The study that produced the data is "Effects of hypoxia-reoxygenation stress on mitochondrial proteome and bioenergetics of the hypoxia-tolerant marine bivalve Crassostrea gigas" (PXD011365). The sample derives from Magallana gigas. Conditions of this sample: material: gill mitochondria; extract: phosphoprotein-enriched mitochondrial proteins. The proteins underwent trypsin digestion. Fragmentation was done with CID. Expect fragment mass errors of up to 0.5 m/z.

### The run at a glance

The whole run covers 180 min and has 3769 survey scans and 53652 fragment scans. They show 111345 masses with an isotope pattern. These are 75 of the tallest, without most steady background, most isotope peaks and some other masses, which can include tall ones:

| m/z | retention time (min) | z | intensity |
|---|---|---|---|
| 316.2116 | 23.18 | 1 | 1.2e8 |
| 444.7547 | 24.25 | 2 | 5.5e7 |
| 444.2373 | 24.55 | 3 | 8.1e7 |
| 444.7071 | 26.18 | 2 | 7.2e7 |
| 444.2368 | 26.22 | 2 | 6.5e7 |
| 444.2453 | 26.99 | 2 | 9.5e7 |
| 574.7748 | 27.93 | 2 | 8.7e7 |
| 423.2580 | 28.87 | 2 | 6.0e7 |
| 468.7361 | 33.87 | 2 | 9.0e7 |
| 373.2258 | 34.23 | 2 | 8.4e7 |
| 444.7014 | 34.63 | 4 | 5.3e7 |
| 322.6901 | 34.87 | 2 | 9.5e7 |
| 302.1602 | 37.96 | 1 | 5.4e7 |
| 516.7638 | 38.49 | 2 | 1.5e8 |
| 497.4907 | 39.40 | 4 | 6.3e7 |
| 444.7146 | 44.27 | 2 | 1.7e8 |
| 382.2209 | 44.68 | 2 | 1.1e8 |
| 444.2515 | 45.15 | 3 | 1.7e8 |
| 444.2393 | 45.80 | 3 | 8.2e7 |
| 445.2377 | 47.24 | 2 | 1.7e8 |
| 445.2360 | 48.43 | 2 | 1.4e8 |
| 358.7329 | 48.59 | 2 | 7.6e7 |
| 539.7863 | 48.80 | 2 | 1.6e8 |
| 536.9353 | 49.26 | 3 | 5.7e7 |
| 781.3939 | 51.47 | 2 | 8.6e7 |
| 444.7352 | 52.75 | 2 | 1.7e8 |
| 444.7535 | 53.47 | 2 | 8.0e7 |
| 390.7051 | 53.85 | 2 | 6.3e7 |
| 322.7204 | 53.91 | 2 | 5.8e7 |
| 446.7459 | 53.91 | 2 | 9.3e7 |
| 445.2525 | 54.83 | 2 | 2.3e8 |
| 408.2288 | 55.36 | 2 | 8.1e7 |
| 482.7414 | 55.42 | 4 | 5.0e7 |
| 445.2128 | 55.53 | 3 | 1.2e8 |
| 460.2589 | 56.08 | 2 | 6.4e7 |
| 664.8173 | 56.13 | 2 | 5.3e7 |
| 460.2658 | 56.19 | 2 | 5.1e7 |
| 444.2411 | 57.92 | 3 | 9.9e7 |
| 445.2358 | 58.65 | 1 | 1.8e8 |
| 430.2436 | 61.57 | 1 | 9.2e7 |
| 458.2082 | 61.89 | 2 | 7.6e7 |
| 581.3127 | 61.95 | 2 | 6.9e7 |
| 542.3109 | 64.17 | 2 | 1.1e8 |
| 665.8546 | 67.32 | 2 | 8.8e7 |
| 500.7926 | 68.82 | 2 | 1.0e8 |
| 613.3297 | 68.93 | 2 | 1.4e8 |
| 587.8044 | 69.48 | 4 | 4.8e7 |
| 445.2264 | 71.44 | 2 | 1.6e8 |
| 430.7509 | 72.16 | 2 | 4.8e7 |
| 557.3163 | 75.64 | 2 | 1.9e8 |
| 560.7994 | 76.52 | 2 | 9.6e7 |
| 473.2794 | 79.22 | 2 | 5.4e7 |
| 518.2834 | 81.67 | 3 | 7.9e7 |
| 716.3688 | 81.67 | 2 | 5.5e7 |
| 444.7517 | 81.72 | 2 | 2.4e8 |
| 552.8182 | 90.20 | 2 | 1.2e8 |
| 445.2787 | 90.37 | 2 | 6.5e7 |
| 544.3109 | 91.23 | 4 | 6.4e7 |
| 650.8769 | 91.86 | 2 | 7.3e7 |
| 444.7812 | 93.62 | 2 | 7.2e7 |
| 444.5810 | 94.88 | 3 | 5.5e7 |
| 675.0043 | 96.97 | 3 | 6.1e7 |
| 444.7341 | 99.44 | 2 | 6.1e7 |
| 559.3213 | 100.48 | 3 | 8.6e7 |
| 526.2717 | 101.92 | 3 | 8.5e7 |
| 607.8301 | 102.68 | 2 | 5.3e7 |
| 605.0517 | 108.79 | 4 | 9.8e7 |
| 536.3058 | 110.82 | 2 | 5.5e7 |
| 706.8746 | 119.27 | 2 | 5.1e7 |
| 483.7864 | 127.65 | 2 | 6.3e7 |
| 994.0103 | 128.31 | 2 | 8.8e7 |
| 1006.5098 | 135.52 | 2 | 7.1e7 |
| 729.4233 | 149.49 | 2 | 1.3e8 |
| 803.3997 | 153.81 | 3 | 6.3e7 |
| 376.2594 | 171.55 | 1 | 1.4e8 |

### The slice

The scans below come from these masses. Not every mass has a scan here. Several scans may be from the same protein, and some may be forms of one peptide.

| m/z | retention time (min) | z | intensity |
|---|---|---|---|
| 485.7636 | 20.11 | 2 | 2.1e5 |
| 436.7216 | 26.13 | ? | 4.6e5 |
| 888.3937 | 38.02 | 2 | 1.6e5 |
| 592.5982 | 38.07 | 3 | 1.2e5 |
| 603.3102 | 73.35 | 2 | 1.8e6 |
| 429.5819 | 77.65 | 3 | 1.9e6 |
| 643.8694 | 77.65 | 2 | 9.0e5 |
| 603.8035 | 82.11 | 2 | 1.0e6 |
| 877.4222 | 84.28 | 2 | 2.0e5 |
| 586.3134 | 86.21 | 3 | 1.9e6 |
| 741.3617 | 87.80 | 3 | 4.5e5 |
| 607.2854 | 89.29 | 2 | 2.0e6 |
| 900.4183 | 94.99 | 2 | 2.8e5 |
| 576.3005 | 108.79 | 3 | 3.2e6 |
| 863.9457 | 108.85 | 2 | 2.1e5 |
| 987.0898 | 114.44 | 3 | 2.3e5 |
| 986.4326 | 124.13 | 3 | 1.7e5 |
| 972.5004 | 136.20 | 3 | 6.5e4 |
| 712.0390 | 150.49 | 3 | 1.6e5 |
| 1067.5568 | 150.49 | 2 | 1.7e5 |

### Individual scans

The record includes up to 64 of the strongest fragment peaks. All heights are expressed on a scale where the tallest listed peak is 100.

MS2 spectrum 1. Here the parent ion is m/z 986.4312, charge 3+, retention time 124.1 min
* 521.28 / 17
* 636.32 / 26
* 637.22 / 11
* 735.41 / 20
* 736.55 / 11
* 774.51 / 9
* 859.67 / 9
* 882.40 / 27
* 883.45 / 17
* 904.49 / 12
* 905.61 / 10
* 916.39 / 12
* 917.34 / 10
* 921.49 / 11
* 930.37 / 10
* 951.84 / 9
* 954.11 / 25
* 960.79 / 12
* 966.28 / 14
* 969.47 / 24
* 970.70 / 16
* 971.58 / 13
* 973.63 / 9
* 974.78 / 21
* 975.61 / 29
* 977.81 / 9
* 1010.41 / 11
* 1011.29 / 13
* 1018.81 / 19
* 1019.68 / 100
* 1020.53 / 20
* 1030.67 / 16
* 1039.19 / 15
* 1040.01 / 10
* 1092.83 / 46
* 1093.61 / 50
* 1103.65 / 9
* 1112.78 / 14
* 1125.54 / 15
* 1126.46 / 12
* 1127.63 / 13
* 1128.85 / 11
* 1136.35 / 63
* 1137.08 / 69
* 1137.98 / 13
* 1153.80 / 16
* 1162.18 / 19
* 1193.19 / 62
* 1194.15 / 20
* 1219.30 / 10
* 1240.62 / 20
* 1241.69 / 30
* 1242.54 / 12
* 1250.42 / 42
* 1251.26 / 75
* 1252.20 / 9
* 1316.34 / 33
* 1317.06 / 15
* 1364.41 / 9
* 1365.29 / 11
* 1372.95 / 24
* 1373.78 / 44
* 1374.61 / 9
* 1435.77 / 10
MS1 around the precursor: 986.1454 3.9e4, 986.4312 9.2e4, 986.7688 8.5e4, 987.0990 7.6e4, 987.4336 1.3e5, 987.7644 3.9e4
Fragment assignments: {"521.28": "y5", "636.32": "y6 +D", "735.41": "y7 +V", "882.40": "y8 +F", "1125.54": "y10 +NE", "1240.62": "y11 +D", "1092.83": "y18²⁺", "1136.35": "y19²⁺ +S", "1250.42": "y21²⁺ +DL", "1372.95": "y23²⁺ +NM", "774.51": "b7", "921.49": "b8 +F", "859.67": "b14²⁺", "1219.30": "b20²⁺", "904.49": "b8-NH3", "637.22": "y6 isotope", "736.55": "y7 isotope", "883.45": "y8 isotope", "1126.46": "y10 isotope"}
Plausible peptides:
1. VNNMDLSFPHQC(pam)FIDNEFVDSSDGR (moderate, 65%)
2. something else (very weak, 35%)
Source protein: 10-formyltetrahydrofolate dehydrogenase (A0A8W8LWV5, Magallana gigas), if the peptide is right

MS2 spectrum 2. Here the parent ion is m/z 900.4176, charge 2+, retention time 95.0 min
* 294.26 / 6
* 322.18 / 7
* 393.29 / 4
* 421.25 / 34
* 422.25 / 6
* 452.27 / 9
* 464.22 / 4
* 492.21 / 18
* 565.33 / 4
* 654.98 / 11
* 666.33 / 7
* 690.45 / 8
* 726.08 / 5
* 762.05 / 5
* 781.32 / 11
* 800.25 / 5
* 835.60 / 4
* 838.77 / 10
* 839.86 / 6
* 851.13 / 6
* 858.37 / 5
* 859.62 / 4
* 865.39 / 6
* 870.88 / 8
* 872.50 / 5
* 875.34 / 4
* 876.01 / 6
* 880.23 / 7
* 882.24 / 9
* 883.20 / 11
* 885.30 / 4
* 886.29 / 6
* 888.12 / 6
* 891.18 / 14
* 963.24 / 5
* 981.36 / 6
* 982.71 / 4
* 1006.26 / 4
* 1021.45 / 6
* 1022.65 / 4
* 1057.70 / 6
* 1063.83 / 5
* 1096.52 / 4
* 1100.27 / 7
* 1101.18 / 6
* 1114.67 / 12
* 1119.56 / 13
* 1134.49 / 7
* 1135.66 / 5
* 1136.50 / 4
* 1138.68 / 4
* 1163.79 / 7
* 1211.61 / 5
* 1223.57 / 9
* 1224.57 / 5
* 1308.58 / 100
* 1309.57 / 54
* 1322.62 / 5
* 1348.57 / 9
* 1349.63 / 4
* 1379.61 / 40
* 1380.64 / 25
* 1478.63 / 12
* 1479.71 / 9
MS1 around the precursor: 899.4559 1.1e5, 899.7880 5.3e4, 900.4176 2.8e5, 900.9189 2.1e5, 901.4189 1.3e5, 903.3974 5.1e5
Fragment assignments: {"452.27": "y3 +YNR", "565.33": "y4 +I", "666.33": "y5 +T", "781.32": "y6 +D", "1096.52": "y9 +DTV", "1211.61": "y10 +D", "1308.58": "y11 +P", "654.98": "y11²⁺", "1379.61": "y12 +A", "690.45": "y12²⁺", "1478.63": "y13 +V", "322.18": "b2 +C(pam)F", "421.25": "b3 +V", "492.21": "b4 +A", "1134.49": "b10", "1348.57": "b12 +TI", "393.29": "a3", "464.22": "a4", "891.18": "parent-H2O²⁺", "422.25": "b3 isotope", "1135.66": "b10 isotope", "1309.57": "y11 isotope", "1349.63": "b12 isotope", "1380.64": "y12 isotope", "1479.71": "y13 isotope"}
Plausible peptides:
1. C(pam)FVAPDDTVDTIYNR (moderate, 75%)
2. something else (very weak, 25%)
Source protein: 10-formyltetrahydrofolate dehydrogenase (A0A8W8LWV5, Magallana gigas), if the peptide is right

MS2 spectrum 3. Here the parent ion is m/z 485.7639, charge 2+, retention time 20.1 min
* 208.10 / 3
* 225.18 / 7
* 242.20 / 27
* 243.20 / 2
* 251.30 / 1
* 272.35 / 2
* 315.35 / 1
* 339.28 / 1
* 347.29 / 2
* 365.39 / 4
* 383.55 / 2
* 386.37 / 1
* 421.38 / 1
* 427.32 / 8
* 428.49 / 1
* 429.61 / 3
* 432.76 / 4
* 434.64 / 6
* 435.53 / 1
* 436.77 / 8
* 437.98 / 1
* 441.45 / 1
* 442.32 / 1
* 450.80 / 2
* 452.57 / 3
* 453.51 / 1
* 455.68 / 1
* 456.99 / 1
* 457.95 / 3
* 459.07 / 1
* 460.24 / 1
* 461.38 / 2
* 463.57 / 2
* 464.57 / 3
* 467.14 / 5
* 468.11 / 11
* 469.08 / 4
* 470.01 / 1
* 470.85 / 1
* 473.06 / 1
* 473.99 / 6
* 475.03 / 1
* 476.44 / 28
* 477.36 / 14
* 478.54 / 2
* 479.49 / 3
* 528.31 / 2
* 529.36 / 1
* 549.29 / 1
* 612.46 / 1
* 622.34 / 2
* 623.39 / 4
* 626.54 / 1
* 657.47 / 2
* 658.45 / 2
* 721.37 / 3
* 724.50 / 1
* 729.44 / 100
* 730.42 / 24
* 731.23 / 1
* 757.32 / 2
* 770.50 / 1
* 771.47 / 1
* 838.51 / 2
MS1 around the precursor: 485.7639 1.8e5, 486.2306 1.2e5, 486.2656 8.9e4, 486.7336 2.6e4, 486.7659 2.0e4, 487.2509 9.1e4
Fragment assignments: {"729.44": "y6", "365.39": "y6²⁺", "242.20": "b2 +LQ", "468.11": "b4 +PE", "225.18": "b2-NH3", "476.44": "parent-H2O²⁺", "469.08": "b4 isotope", "730.42": "y6 isotope"}
Plausible peptides:
1. LQPEKQEV (moderate, 80%)
2. something else (very weak, 20%)
Source protein: CWH43-like N-terminal domain-containing protein (A0A8W8MN80, Magallana gigas), if the peptide is right

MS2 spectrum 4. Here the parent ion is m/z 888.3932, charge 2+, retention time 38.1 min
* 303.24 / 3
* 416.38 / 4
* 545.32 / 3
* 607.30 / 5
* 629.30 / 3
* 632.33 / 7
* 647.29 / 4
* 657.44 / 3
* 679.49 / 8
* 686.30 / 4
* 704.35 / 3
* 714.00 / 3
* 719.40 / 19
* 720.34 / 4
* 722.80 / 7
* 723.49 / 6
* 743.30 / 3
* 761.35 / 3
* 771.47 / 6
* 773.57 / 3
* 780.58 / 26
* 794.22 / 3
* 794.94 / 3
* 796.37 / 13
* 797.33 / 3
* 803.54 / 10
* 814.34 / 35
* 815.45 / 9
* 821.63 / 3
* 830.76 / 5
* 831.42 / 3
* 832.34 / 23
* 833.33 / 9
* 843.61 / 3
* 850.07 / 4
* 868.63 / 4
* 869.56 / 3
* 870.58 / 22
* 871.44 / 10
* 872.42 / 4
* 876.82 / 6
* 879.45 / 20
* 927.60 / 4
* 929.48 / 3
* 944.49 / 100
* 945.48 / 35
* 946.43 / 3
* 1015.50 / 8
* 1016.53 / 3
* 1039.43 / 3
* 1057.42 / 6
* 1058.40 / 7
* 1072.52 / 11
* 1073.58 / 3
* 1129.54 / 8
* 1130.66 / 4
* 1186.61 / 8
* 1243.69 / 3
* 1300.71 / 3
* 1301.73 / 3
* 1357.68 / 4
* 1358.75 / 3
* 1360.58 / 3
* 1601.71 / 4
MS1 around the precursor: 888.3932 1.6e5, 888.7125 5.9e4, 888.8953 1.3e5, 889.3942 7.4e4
Fragment assignments: {"303.24": "y2 +QR", "416.38": "y3 +L", "545.32": "y4 +E", "632.33": "y5 +S", "719.40": "y6 +S", "944.49": "y8 +PQ", "1015.50": "y9 +A", "1072.52": "y10 +G", "1129.54": "y11 +G", "1186.61": "y12 +G", "1243.69": "y13 +G", "1300.71": "y14 +G", "1357.68": "y15 +G", "679.49": "y15²⁺", "722.80": "y16²⁺ +S", "780.58": "y17²⁺ +N(deam)", "647.29": "b8", "704.35": "b9 +G", "761.35": "b10 +G", "832.34": "b11 +A", "929.48": "b12 +P", "1057.42": "b13 +Q", "1360.58": "b16 +SSE", "1601.71": "b18 +LQ", "629.30": "b8-H2O", "686.30": "b9-H2O", "743.30": "b10-H2O", "814.34": "b11-H2O", "1039.43": "b13-H2O", "879.45": "parent-H2O²⁺", "720.34": "y6 isotope", "815.45": "b11-H2O isotope", "833.33": "b11 isotope", "945.48": "y8 isotope", "1016.53": "y9 isotope", "1073.58": "y10 isotope", "1130.66": "y11 isotope", "1301.73": "y14 isotope", "1358.75": "y15 isotope"}
Plausible peptides:
1. DTN(deam)SGGGGGGAPQSSELQR (strong, 95%)
Source protein: Dipeptidase (A0A8W8M9K6, Magallana gigas)

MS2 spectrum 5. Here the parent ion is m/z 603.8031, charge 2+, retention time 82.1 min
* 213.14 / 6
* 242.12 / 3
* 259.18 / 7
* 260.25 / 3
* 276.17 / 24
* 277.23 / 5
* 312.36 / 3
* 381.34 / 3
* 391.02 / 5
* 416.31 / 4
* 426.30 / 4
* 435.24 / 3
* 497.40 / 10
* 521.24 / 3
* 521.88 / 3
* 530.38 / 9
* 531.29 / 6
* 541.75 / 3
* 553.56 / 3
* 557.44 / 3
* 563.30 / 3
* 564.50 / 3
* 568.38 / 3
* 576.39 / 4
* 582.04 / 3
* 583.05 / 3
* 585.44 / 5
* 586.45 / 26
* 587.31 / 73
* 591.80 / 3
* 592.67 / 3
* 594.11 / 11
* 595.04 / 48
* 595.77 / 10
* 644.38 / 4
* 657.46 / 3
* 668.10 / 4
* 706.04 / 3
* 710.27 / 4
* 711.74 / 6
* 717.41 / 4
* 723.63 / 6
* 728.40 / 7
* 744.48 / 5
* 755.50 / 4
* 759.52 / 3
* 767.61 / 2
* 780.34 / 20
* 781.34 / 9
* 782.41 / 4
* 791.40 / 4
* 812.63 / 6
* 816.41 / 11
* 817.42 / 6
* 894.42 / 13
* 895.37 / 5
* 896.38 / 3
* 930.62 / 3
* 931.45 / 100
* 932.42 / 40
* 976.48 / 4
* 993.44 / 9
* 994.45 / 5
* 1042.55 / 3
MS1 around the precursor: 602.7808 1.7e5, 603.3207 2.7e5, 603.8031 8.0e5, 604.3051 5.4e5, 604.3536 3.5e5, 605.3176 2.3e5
Fragment assignments: {"416.31": "y4", "644.38": "y6 +ID", "759.52": "y7 +D", "816.41": "y8 +G", "931.45": "y9 +N(deam)", "530.38": "y10²⁺ +Q", "276.17": "b2 +FQ", "391.02": "b3 +N(deam)", "563.30": "b5 +GD", "791.40": "b7 +ID", "242.12": "y2-H2O", "259.18": "b2-NH3", "595.04": "parent-H2O²⁺", "595.77": "parent-NH3²⁺", "817.42": "y8 isotope", "932.42": "y9 isotope"}
Plausible peptides:
1. FQN(deam)GDIDGVLK (very strong, 99%)
Source protein: 10-formyltetrahydrofolate dehydrogenase (A0A8W8LWV5, Magallana gigas)

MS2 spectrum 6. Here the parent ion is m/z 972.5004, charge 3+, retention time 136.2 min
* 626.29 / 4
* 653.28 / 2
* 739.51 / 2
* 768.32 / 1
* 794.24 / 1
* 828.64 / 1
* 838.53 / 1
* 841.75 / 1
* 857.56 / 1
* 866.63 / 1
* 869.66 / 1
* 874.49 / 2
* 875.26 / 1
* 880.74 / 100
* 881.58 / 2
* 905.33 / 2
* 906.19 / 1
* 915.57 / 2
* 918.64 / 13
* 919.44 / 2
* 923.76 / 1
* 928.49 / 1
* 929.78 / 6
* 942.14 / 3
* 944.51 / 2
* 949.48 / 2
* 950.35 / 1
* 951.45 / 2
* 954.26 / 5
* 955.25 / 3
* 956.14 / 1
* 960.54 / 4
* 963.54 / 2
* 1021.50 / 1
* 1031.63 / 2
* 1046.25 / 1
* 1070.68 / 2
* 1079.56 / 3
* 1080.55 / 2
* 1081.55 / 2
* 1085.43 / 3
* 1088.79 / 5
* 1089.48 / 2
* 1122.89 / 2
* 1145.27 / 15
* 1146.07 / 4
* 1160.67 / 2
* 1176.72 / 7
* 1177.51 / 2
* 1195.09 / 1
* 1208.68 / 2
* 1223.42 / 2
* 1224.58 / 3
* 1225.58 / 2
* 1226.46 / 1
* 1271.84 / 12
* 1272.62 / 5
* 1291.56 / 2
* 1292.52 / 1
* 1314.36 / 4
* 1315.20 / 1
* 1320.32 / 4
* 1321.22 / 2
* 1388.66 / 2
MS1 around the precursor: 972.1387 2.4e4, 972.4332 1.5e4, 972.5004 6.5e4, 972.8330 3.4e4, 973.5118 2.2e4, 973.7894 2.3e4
Fragment assignments: {"918.64": "y18²⁺", "1088.79": "y21²⁺ +NIL", "1145.27": "y22²⁺ +I", "1271.84": "y25²⁺ +PGV", "1320.32": "y26²⁺ +P", "880.74": "y26³⁺", "626.29": "b7", "1079.56": "b11", "1176.72": "b12 +P", "1314.36": "b27²⁺", "1080.55": "b11 isotope"}
Plausible peptides:
1. AGFPPGVINILPGPGSSIGQAMSEHPDIR via the M+1 peak (moderate, 75%)
2. AGFPPGVIN(deam)ILPGPGSSIGQAMSEHPDIR (very weak, 15%)
3. something else (very weak, 10%)
Either deamidation, or the instrument picked a heavier isotope.
Source protein: 10-formyltetrahydrofolate dehydrogenase (A0A8W8LWV5, Magallana gigas)

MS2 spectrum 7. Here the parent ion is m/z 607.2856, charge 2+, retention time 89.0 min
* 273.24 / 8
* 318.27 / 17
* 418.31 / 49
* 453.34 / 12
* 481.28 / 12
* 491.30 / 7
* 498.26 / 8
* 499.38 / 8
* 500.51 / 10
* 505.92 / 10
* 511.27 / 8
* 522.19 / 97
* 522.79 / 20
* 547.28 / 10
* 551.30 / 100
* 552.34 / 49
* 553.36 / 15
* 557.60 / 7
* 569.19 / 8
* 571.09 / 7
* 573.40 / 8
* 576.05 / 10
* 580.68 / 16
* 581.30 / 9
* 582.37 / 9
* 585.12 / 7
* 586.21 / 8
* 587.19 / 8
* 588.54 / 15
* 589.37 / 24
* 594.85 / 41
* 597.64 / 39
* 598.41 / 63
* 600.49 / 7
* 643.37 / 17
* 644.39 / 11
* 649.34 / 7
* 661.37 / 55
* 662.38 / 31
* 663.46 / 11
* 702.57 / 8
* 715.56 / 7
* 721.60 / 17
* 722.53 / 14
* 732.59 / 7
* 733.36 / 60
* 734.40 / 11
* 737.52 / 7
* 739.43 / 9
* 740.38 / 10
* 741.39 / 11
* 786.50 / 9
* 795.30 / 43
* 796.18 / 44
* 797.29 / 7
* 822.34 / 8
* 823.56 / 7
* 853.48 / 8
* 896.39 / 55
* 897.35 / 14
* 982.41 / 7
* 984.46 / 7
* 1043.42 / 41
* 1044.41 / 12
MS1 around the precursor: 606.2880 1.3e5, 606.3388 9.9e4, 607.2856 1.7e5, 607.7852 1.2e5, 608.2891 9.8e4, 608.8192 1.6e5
Fragment assignments: {"418.31": "y3 +WGR", "547.28": "y4 +E", "733.36": "y6 +EG", "896.39": "y7 +Y", "1043.42": "y8 +F", "522.19": "y8²⁺", "318.27": "b3 +VAF", "481.28": "b4 +Y", "796.18": "b7 +EGE", "982.41": "b8 +W", "586.21": "y5-H2O", "587.19": "y5-NH3", "649.34": "b6-H2O", "453.34": "a4", "598.41": "parent-H2O²⁺", "734.40": "y6 isotope", "797.29": "b7 isotope", "897.35": "y7 isotope", "1044.41": "y8 isotope"}
Plausible peptides:
1. VAFYEGEWGR (very strong, 99%)
Source protein: 10-formyltetrahydrofolate dehydrogenase (A0A8W8LWV5, Magallana gigas)

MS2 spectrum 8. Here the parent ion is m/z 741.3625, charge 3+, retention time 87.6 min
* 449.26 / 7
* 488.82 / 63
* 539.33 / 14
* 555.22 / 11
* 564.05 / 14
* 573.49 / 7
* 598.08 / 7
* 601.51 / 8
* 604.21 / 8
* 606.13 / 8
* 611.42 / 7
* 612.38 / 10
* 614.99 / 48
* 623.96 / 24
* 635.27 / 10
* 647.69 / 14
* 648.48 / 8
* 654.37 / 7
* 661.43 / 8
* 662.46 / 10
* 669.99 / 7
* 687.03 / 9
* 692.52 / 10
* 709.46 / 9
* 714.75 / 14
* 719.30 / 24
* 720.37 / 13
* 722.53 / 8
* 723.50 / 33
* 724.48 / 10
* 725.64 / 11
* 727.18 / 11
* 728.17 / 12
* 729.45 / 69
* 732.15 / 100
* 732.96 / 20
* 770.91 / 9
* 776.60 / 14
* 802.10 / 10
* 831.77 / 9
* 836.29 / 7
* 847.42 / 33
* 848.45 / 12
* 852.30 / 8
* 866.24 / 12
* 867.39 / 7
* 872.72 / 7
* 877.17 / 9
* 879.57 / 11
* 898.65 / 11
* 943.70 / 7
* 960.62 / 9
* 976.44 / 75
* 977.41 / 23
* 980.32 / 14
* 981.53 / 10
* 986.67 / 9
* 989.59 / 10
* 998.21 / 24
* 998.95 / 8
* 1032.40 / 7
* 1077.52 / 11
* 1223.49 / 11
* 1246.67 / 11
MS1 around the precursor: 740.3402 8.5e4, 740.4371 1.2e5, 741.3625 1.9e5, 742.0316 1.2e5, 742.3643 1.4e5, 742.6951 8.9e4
Fragment assignments: {"879.57": "y7", "976.44": "y8 +P", "488.82": "y8²⁺", "1077.52": "y9 +T", "539.33": "y9²⁺", "831.77": "y14²⁺", "989.59": "y17²⁺ +TSQ", "662.46": "b6", "1032.40": "b9 +KLE", "573.49": "b10²⁺ +L", "1246.67": "b11 +T", "623.96": "b11²⁺", "866.24": "b15²⁺", "604.21": "y5-NH3", "614.99": "b11-H2O²⁺", "977.41": "y8 isotope"}
Plausible peptides:
1. EDTSQTKLELTPEEETMIK (very strong, 99%)
Source protein: 10-formyltetrahydrofolate dehydrogenase (A0A8W8LWV5, Magallana gigas)

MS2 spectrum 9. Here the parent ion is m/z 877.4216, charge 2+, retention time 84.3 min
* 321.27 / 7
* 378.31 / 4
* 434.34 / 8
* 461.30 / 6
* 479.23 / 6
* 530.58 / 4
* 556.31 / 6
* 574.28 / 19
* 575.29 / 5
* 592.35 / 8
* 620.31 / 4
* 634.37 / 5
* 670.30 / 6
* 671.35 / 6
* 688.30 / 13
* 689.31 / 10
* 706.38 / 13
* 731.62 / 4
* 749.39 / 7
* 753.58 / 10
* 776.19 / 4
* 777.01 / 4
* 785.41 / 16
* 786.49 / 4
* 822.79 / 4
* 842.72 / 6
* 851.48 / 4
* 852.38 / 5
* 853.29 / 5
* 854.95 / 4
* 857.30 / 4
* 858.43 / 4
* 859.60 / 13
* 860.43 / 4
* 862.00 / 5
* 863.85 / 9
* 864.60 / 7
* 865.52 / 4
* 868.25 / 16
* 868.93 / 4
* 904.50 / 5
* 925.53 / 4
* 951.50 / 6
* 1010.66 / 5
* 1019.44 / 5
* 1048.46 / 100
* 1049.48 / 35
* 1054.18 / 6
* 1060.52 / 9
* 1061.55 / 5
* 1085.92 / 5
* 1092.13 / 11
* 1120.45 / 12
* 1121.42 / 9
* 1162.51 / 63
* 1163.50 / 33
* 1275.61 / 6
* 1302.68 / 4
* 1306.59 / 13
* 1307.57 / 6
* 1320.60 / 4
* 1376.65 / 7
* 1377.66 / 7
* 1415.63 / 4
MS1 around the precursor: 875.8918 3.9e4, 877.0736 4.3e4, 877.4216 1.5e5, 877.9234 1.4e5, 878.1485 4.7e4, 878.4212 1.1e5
Fragment assignments: {"321.27": "y2 +C(pam)K", "434.34": "y3 +I", "620.31": "y5 +SV", "749.39": "y6 +E", "864.60": "y7 +D", "951.50": "y8 +S", "1048.46": "y9 +P", "1162.51": "y10 +N", "1275.61": "y11 +I", "1376.65": "y12 +T", "753.58": "y13²⁺ +E", "378.31": "b3 +TFE", "479.23": "b4 +T", "592.35": "b5 +I", "706.38": "b6 +N", "1320.60": "b12", "461.30": "b4-H2O", "574.28": "b5-H2O", "688.30": "b6-H2O", "785.41": "b7-H2O", "1302.68": "b12-H2O", "1415.63": "b13-H2O", "868.25": "parent-H2O²⁺", "575.29": "b5-H2O isotope", "865.52": "y7 isotope", "1049.48": "y9 isotope", "1163.50": "y10 isotope", "1377.66": "y12 isotope"}
Plausible peptides:
1. TFETINPSDESVIC(pam)K (moderate, 75%)
2. something else (very weak, 25%)
Source protein: 10-formyltetrahydrofolate dehydrogenase (A0A8W8LWV5, Magallana gigas), if the peptide is right

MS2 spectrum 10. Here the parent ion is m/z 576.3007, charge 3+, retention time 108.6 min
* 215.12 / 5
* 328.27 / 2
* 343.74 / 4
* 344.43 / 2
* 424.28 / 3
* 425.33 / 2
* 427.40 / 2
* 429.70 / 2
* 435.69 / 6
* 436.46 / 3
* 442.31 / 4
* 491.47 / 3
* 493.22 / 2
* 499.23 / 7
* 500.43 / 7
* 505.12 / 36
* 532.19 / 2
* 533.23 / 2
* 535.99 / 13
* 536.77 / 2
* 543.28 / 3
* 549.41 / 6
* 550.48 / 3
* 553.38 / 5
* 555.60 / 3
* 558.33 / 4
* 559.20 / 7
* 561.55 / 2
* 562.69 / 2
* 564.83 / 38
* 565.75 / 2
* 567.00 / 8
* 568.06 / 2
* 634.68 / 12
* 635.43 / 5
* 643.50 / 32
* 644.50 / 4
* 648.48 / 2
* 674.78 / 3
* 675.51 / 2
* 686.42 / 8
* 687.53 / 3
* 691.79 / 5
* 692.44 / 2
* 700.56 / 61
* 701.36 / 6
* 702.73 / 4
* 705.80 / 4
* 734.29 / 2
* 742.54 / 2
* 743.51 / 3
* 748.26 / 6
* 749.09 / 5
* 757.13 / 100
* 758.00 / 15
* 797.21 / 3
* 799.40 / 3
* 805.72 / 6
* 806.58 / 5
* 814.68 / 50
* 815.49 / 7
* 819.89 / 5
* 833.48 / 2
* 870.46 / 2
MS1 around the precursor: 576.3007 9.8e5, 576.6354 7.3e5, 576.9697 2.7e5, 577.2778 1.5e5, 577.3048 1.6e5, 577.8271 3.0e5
Fragment assignments: {"549.41": "y4", "686.42": "y5 +H", "799.40": "y6 +I", "500.43": "y8²⁺ +EA", "535.99": "y9²⁺ +A", "643.50": "y11²⁺ +QS", "700.56": "y12²⁺ +N", "757.13": "y13²⁺ +L", "505.12": "y13³⁺", "814.68": "y14²⁺ +D", "215.12": "b2 +VD", "328.27": "b3 +L", "442.31": "b4 +N", "634.68": "y11-H2O²⁺", "424.28": "b4-H2O", "550.48": "y4 isotope", "687.53": "y5 isotope"}
Plausible peptides:
1. VDLNQSAEAIHNFIR (very strong, 99%)
Source protein: 10-formyltetrahydrofolate dehydrogenase (A0A8W8LWV5, Magallana gigas)

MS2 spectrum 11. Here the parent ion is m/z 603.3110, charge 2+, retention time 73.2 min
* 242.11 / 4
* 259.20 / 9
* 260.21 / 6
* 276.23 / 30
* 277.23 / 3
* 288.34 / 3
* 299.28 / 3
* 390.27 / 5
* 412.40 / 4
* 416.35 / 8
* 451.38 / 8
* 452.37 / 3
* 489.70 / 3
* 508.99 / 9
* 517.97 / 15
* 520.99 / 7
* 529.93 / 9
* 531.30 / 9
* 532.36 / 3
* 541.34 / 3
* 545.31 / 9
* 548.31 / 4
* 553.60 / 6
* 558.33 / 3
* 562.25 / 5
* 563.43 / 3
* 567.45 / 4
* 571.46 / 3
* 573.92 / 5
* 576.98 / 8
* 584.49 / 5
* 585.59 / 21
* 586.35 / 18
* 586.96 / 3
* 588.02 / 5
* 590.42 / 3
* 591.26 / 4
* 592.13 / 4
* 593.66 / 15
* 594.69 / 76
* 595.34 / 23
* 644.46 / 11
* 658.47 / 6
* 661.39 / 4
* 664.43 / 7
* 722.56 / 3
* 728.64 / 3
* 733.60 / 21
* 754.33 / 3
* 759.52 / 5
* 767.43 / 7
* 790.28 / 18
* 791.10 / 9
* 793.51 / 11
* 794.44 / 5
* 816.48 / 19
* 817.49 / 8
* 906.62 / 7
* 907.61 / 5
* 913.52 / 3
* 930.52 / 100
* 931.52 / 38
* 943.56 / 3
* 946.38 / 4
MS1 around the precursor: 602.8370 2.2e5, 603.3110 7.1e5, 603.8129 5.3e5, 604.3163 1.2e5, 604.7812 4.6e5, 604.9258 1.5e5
Against scan 5, the neutral mass is about 0.98 Da lighter. Recurring here: that scan's b2, y4, y6, y7, y8 and y10²⁺.
Fragment assignments: {"260.21": "y2 +LK", "416.35": "y4 +GV", "531.30": "y5 +D", "644.46": "y6 +I", "759.52": "y7 +D", "816.48": "y8 +G", "930.52": "y9 +N", "529.93": "y10²⁺ +Q", "276.23": "b2 +FQ", "390.27": "b3 +N", "562.25": "b5 +GD", "790.28": "b7 +ID", "946.38": "b9 +GV", "913.52": "y9-NH3", "259.20": "b2-NH3", "545.31": "b5-NH3", "594.69": "parent-H2O²⁺", "532.36": "y5 isotope", "791.10": "b7 isotope", "817.49": "y8 isotope", "931.52": "y9 isotope"}
Plausible peptides:
1. FQNGDIDGVLK (very strong, 99%)
Source protein: 10-formyltetrahydrofolate dehydrogenase (A0A8W8LWV5, Magallana gigas)

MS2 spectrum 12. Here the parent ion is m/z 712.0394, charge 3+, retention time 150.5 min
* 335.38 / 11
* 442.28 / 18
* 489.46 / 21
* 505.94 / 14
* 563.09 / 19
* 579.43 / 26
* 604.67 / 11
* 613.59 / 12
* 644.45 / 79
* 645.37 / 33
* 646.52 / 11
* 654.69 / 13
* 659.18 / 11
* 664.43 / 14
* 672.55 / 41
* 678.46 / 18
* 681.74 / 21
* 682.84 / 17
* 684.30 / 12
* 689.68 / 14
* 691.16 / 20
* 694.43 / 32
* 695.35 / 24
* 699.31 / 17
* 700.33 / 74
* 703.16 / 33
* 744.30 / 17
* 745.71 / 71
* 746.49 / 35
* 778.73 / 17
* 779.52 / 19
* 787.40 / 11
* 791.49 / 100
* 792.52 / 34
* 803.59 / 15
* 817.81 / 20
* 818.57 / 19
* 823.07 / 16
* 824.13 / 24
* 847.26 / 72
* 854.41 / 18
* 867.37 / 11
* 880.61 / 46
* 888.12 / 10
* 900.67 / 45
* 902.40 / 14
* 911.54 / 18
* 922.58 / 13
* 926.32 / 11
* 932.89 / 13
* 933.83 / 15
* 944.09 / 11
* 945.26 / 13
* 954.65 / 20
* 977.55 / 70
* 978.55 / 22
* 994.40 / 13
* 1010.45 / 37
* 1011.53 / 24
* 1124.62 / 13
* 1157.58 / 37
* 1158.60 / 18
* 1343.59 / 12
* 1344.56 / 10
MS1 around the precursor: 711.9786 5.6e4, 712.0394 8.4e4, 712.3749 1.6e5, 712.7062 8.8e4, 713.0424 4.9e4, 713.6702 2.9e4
Fragment assignments: {"644.45": "y6", "791.49": "y7 +F", "977.55": "y8 +W", "489.46": "y8²⁺", "1124.62": "y9 +F", "563.09": "y9²⁺", "847.26": "y14²⁺", "442.28": "b4", "699.31": "b6 +PC(cam)", "1010.45": "b9 +PDV", "505.94": "b9²⁺", "1157.58": "b10 +F", "579.43": "b10²⁺", "1343.59": "b11 +W", "672.55": "b11²⁺", "745.71": "b12²⁺ +F", "900.67": "b15²⁺ +PIV", "944.09": "b16²⁺ +S", "645.37": "y6 isotope", "792.52": "y7 isotope", "978.55": "y8 isotope", "1011.53": "b9 isotope", "1158.60": "b10 isotope", "1344.56": "b11 isotope"}
Plausible peptides:
1. TLVQPC(cam)PDVFWFPIVSTK (strong, 90%)
Source protein: procollagen-lysine 5-dioxygenase (CGI_10025850, K1Q4W6, Magallana gigas)

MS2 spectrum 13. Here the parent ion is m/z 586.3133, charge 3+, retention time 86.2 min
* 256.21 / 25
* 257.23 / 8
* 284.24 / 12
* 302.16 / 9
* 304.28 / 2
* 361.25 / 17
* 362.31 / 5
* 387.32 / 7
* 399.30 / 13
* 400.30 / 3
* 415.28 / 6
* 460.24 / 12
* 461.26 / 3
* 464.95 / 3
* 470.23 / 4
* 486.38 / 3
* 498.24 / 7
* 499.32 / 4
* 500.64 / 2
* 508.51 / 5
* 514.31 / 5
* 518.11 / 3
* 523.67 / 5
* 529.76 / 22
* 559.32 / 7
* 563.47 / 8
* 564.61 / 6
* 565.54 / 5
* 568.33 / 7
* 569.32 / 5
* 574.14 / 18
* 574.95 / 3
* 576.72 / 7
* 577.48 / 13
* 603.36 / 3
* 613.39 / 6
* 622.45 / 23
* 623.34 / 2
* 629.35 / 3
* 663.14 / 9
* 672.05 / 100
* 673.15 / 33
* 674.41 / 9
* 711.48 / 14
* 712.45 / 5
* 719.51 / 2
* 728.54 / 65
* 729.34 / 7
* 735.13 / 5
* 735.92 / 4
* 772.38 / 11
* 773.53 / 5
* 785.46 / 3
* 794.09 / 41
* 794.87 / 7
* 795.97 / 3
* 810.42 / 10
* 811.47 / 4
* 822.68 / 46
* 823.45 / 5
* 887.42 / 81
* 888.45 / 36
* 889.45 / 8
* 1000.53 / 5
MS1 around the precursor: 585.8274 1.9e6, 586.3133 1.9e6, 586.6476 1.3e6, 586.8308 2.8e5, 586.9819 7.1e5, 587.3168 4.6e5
Fragment assignments: {"603.36": "y5", "464.95": "y8²⁺ +HTS", "508.51": "y9²⁺ +S", "622.45": "y11²⁺ +DL", "672.05": "y12²⁺ +V", "728.54": "y13²⁺ +I", "794.09": "y14²⁺ +M", "529.76": "y14³⁺", "822.68": "y15²⁺ +G", "302.16": "b3 +LGM", "514.31": "b5 +IV", "629.35": "b6 +D", "663.14": "y12-H2O²⁺", "284.24": "b3-H2O"}
Plausible peptides:
1. LGMIVDLSHTSVQTQK (very strong, 99%)
Source protein: Dipeptidase (A0A8W8M9K6, Magallana gigas)

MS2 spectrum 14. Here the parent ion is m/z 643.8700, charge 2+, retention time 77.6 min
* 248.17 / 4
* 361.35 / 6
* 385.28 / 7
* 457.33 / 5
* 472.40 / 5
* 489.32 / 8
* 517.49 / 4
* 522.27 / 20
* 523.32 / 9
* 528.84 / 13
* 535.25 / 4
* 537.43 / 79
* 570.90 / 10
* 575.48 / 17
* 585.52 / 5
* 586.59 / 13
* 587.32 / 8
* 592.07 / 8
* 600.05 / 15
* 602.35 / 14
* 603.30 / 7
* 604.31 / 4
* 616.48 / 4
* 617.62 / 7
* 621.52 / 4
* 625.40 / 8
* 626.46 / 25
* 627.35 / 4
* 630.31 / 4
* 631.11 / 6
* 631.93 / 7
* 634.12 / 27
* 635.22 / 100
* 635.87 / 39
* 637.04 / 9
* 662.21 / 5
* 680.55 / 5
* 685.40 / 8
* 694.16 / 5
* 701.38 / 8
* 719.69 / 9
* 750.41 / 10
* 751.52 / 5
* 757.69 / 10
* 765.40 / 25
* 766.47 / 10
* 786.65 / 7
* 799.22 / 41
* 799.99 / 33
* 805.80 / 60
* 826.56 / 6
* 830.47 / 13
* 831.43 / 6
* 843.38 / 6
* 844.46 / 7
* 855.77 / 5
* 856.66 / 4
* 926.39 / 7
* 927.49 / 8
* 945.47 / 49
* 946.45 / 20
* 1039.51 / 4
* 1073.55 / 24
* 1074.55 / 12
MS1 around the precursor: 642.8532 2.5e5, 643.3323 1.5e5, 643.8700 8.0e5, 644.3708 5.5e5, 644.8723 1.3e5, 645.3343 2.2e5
Fragment assignments: {"248.17": "y2 +TK", "361.35": "y3 +L", "489.32": "y4 +Q", "602.35": "y5 +L", "701.38": "y6 +V", "830.47": "y7 +E", "945.47": "y8 +D", "1073.55": "y9 +K", "537.43": "y9²⁺", "457.33": "b4", "685.40": "b6 +EV", "926.39": "b8 +LQ", "1039.51": "b9 +L", "570.90": "b10²⁺ +T", "927.49": "y8-H2O", "635.22": "parent-H2O²⁺", "603.30": "y5 isotope", "831.43": "y7 isotope", "946.45": "y8 isotope", "1074.55": "y9 isotope"}
Plausible peptides:
1. NVKDEVLQLTK (very strong, 99%)
Source protein: Dipeptidase (A0A8W8M9K6, Magallana gigas)

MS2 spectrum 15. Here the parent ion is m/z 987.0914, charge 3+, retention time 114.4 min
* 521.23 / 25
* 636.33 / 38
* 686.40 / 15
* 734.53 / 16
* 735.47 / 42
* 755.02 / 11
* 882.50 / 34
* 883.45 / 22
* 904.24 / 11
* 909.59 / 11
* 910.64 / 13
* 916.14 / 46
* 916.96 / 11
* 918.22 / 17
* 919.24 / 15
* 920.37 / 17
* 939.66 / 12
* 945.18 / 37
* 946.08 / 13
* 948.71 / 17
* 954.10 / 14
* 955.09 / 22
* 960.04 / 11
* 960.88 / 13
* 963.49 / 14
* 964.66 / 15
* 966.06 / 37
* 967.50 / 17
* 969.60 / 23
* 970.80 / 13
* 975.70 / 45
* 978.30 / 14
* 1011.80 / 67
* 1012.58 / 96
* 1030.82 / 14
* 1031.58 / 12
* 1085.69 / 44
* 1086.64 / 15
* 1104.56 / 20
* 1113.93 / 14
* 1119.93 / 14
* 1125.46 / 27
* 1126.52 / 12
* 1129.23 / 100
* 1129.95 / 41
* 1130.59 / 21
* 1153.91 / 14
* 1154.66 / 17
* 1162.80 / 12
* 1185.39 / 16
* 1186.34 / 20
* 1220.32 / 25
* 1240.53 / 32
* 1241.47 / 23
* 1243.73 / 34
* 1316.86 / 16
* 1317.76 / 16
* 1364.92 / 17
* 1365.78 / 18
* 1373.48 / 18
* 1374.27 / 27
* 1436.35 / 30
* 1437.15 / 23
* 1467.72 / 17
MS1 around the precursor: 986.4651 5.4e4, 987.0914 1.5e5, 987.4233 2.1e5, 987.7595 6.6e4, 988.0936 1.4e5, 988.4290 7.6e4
Fragment assignments: {"521.23": "y5", "636.33": "y6 +D", "735.47": "y7 +V", "882.50": "y8 +F", "1125.46": "y10 +NE", "1240.53": "y11 +D", "963.49": "y16²⁺", "1085.69": "y18²⁺ +FP", "1129.23": "y19²⁺ +S", "1316.86": "y22²⁺ +M(ox)DL", "916.14": "y23³⁺ +N", "918.22": "b15²⁺", "1162.80": "b19²⁺", "1220.32": "b20²⁺ +D", "686.40": "b6-NH3", "920.37": "b8-NH3", "966.06": "b16-H2O²⁺", "1011.80": "y17²⁺ or y9", "1364.92": "b23²⁺ or y23-H2O²⁺", "883.45": "y8 isotope", "1126.52": "y10 isotope", "1241.47": "y11 isotope"}
Plausible peptides:
1. VNNM(ox)DLSFPHQC(cam)FIDNEFVDSSDGR (very strong, 99%)
Source protein: 10-formyltetrahydrofolate dehydrogenase (A0A8W8LWV5, Magallana gigas)

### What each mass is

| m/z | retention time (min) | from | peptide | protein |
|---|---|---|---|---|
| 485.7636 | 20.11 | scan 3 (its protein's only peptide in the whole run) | LQPEKQEV (uncertain) | CWH43-like N-terminal domain-containing protein (A0A8W8MN80), if the peptide is right (rests on one peptide) |
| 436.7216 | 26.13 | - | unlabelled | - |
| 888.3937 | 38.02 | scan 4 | DTN(deam)SGGGGGGAPQSSELQR | Dipeptidase (A0A8W8M9K6) |
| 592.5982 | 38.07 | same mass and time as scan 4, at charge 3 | DTN(deam)SGGGGGGAPQSSELQR | Dipeptidase (A0A8W8M9K6) |
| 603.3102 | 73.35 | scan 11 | FQNGDIDGVLK | 10-formyltetrahydrofolate dehydrogenase (A0A8W8LWV5) |
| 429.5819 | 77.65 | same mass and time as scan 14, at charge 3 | NVKDEVLQLTK | Dipeptidase (A0A8W8M9K6) |
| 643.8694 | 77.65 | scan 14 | NVKDEVLQLTK | Dipeptidase (A0A8W8M9K6) |
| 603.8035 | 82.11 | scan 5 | FQN(deam)GDIDGVLK | 10-formyltetrahydrofolate dehydrogenase (A0A8W8LWV5) |
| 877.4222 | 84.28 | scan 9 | TFETINPSDESVIC(pam)K (uncertain) | 10-formyltetrahydrofolate dehydrogenase (A0A8W8LWV5), if the peptide is right |
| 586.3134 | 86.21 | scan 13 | LGMIVDLSHTSVQTQK | Dipeptidase (A0A8W8M9K6) |
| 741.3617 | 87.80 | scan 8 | EDTSQTKLELTPEEETMIK | 10-formyltetrahydrofolate dehydrogenase (A0A8W8LWV5) |
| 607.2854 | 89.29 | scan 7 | VAFYEGEWGR | 10-formyltetrahydrofolate dehydrogenase (A0A8W8LWV5) |
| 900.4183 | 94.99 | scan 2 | C(pam)FVAPDDTVDTIYNR (uncertain) | 10-formyltetrahydrofolate dehydrogenase (A0A8W8LWV5), if the peptide is right |
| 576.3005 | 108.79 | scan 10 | VDLNQSAEAIHNFIR | 10-formyltetrahydrofolate dehydrogenase (A0A8W8LWV5) |
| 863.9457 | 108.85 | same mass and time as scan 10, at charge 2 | VDLNQSAEAIHNFIR | 10-formyltetrahydrofolate dehydrogenase (A0A8W8LWV5) |
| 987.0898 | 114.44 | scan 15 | VNNM(ox)DLSFPHQC(cam)FIDNEFVDSSDGR | 10-formyltetrahydrofolate dehydrogenase (A0A8W8LWV5) |
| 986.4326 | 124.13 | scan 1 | VNNMDLSFPHQC(pam)FIDNEFVDSSDGR (uncertain) | 10-formyltetrahydrofolate dehydrogenase (A0A8W8LWV5), if the peptide is right |
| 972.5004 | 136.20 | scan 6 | AGFPPGVINILPGPGSSIGQAMSEHPDIR via the M+1 peak (uncertain) | 10-formyltetrahydrofolate dehydrogenase (A0A8W8LWV5) |
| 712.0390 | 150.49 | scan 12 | TLVQPC(cam)PDVFWFPIVSTK | procollagen-lysine 5-dioxygenase (K1Q4W6) |
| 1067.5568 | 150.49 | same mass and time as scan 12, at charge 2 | TLVQPC(cam)PDVFWFPIVSTK | procollagen-lysine 5-dioxygenase (K1Q4W6) |

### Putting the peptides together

- Scans 4, 13 and 14: 3 peptides of Dipeptidase (A0A8W8M9K6, Magallana gigas). These scans cover residues 64-82, 280-295 and 321-331 of its 460 residues.
- Scans 5, 6, 7, 8, 10, 11 and 15: 6 peptides of 10-formyltetrahydrofolate dehydrogenase (A0A8W8LWV5, Magallana gigas). These scans cover residues 211-225, 307-325, 411-435, 468-477, 614-642 and 813-823 of its 904 residues. Scans 1, 2 and 9 may belong here too.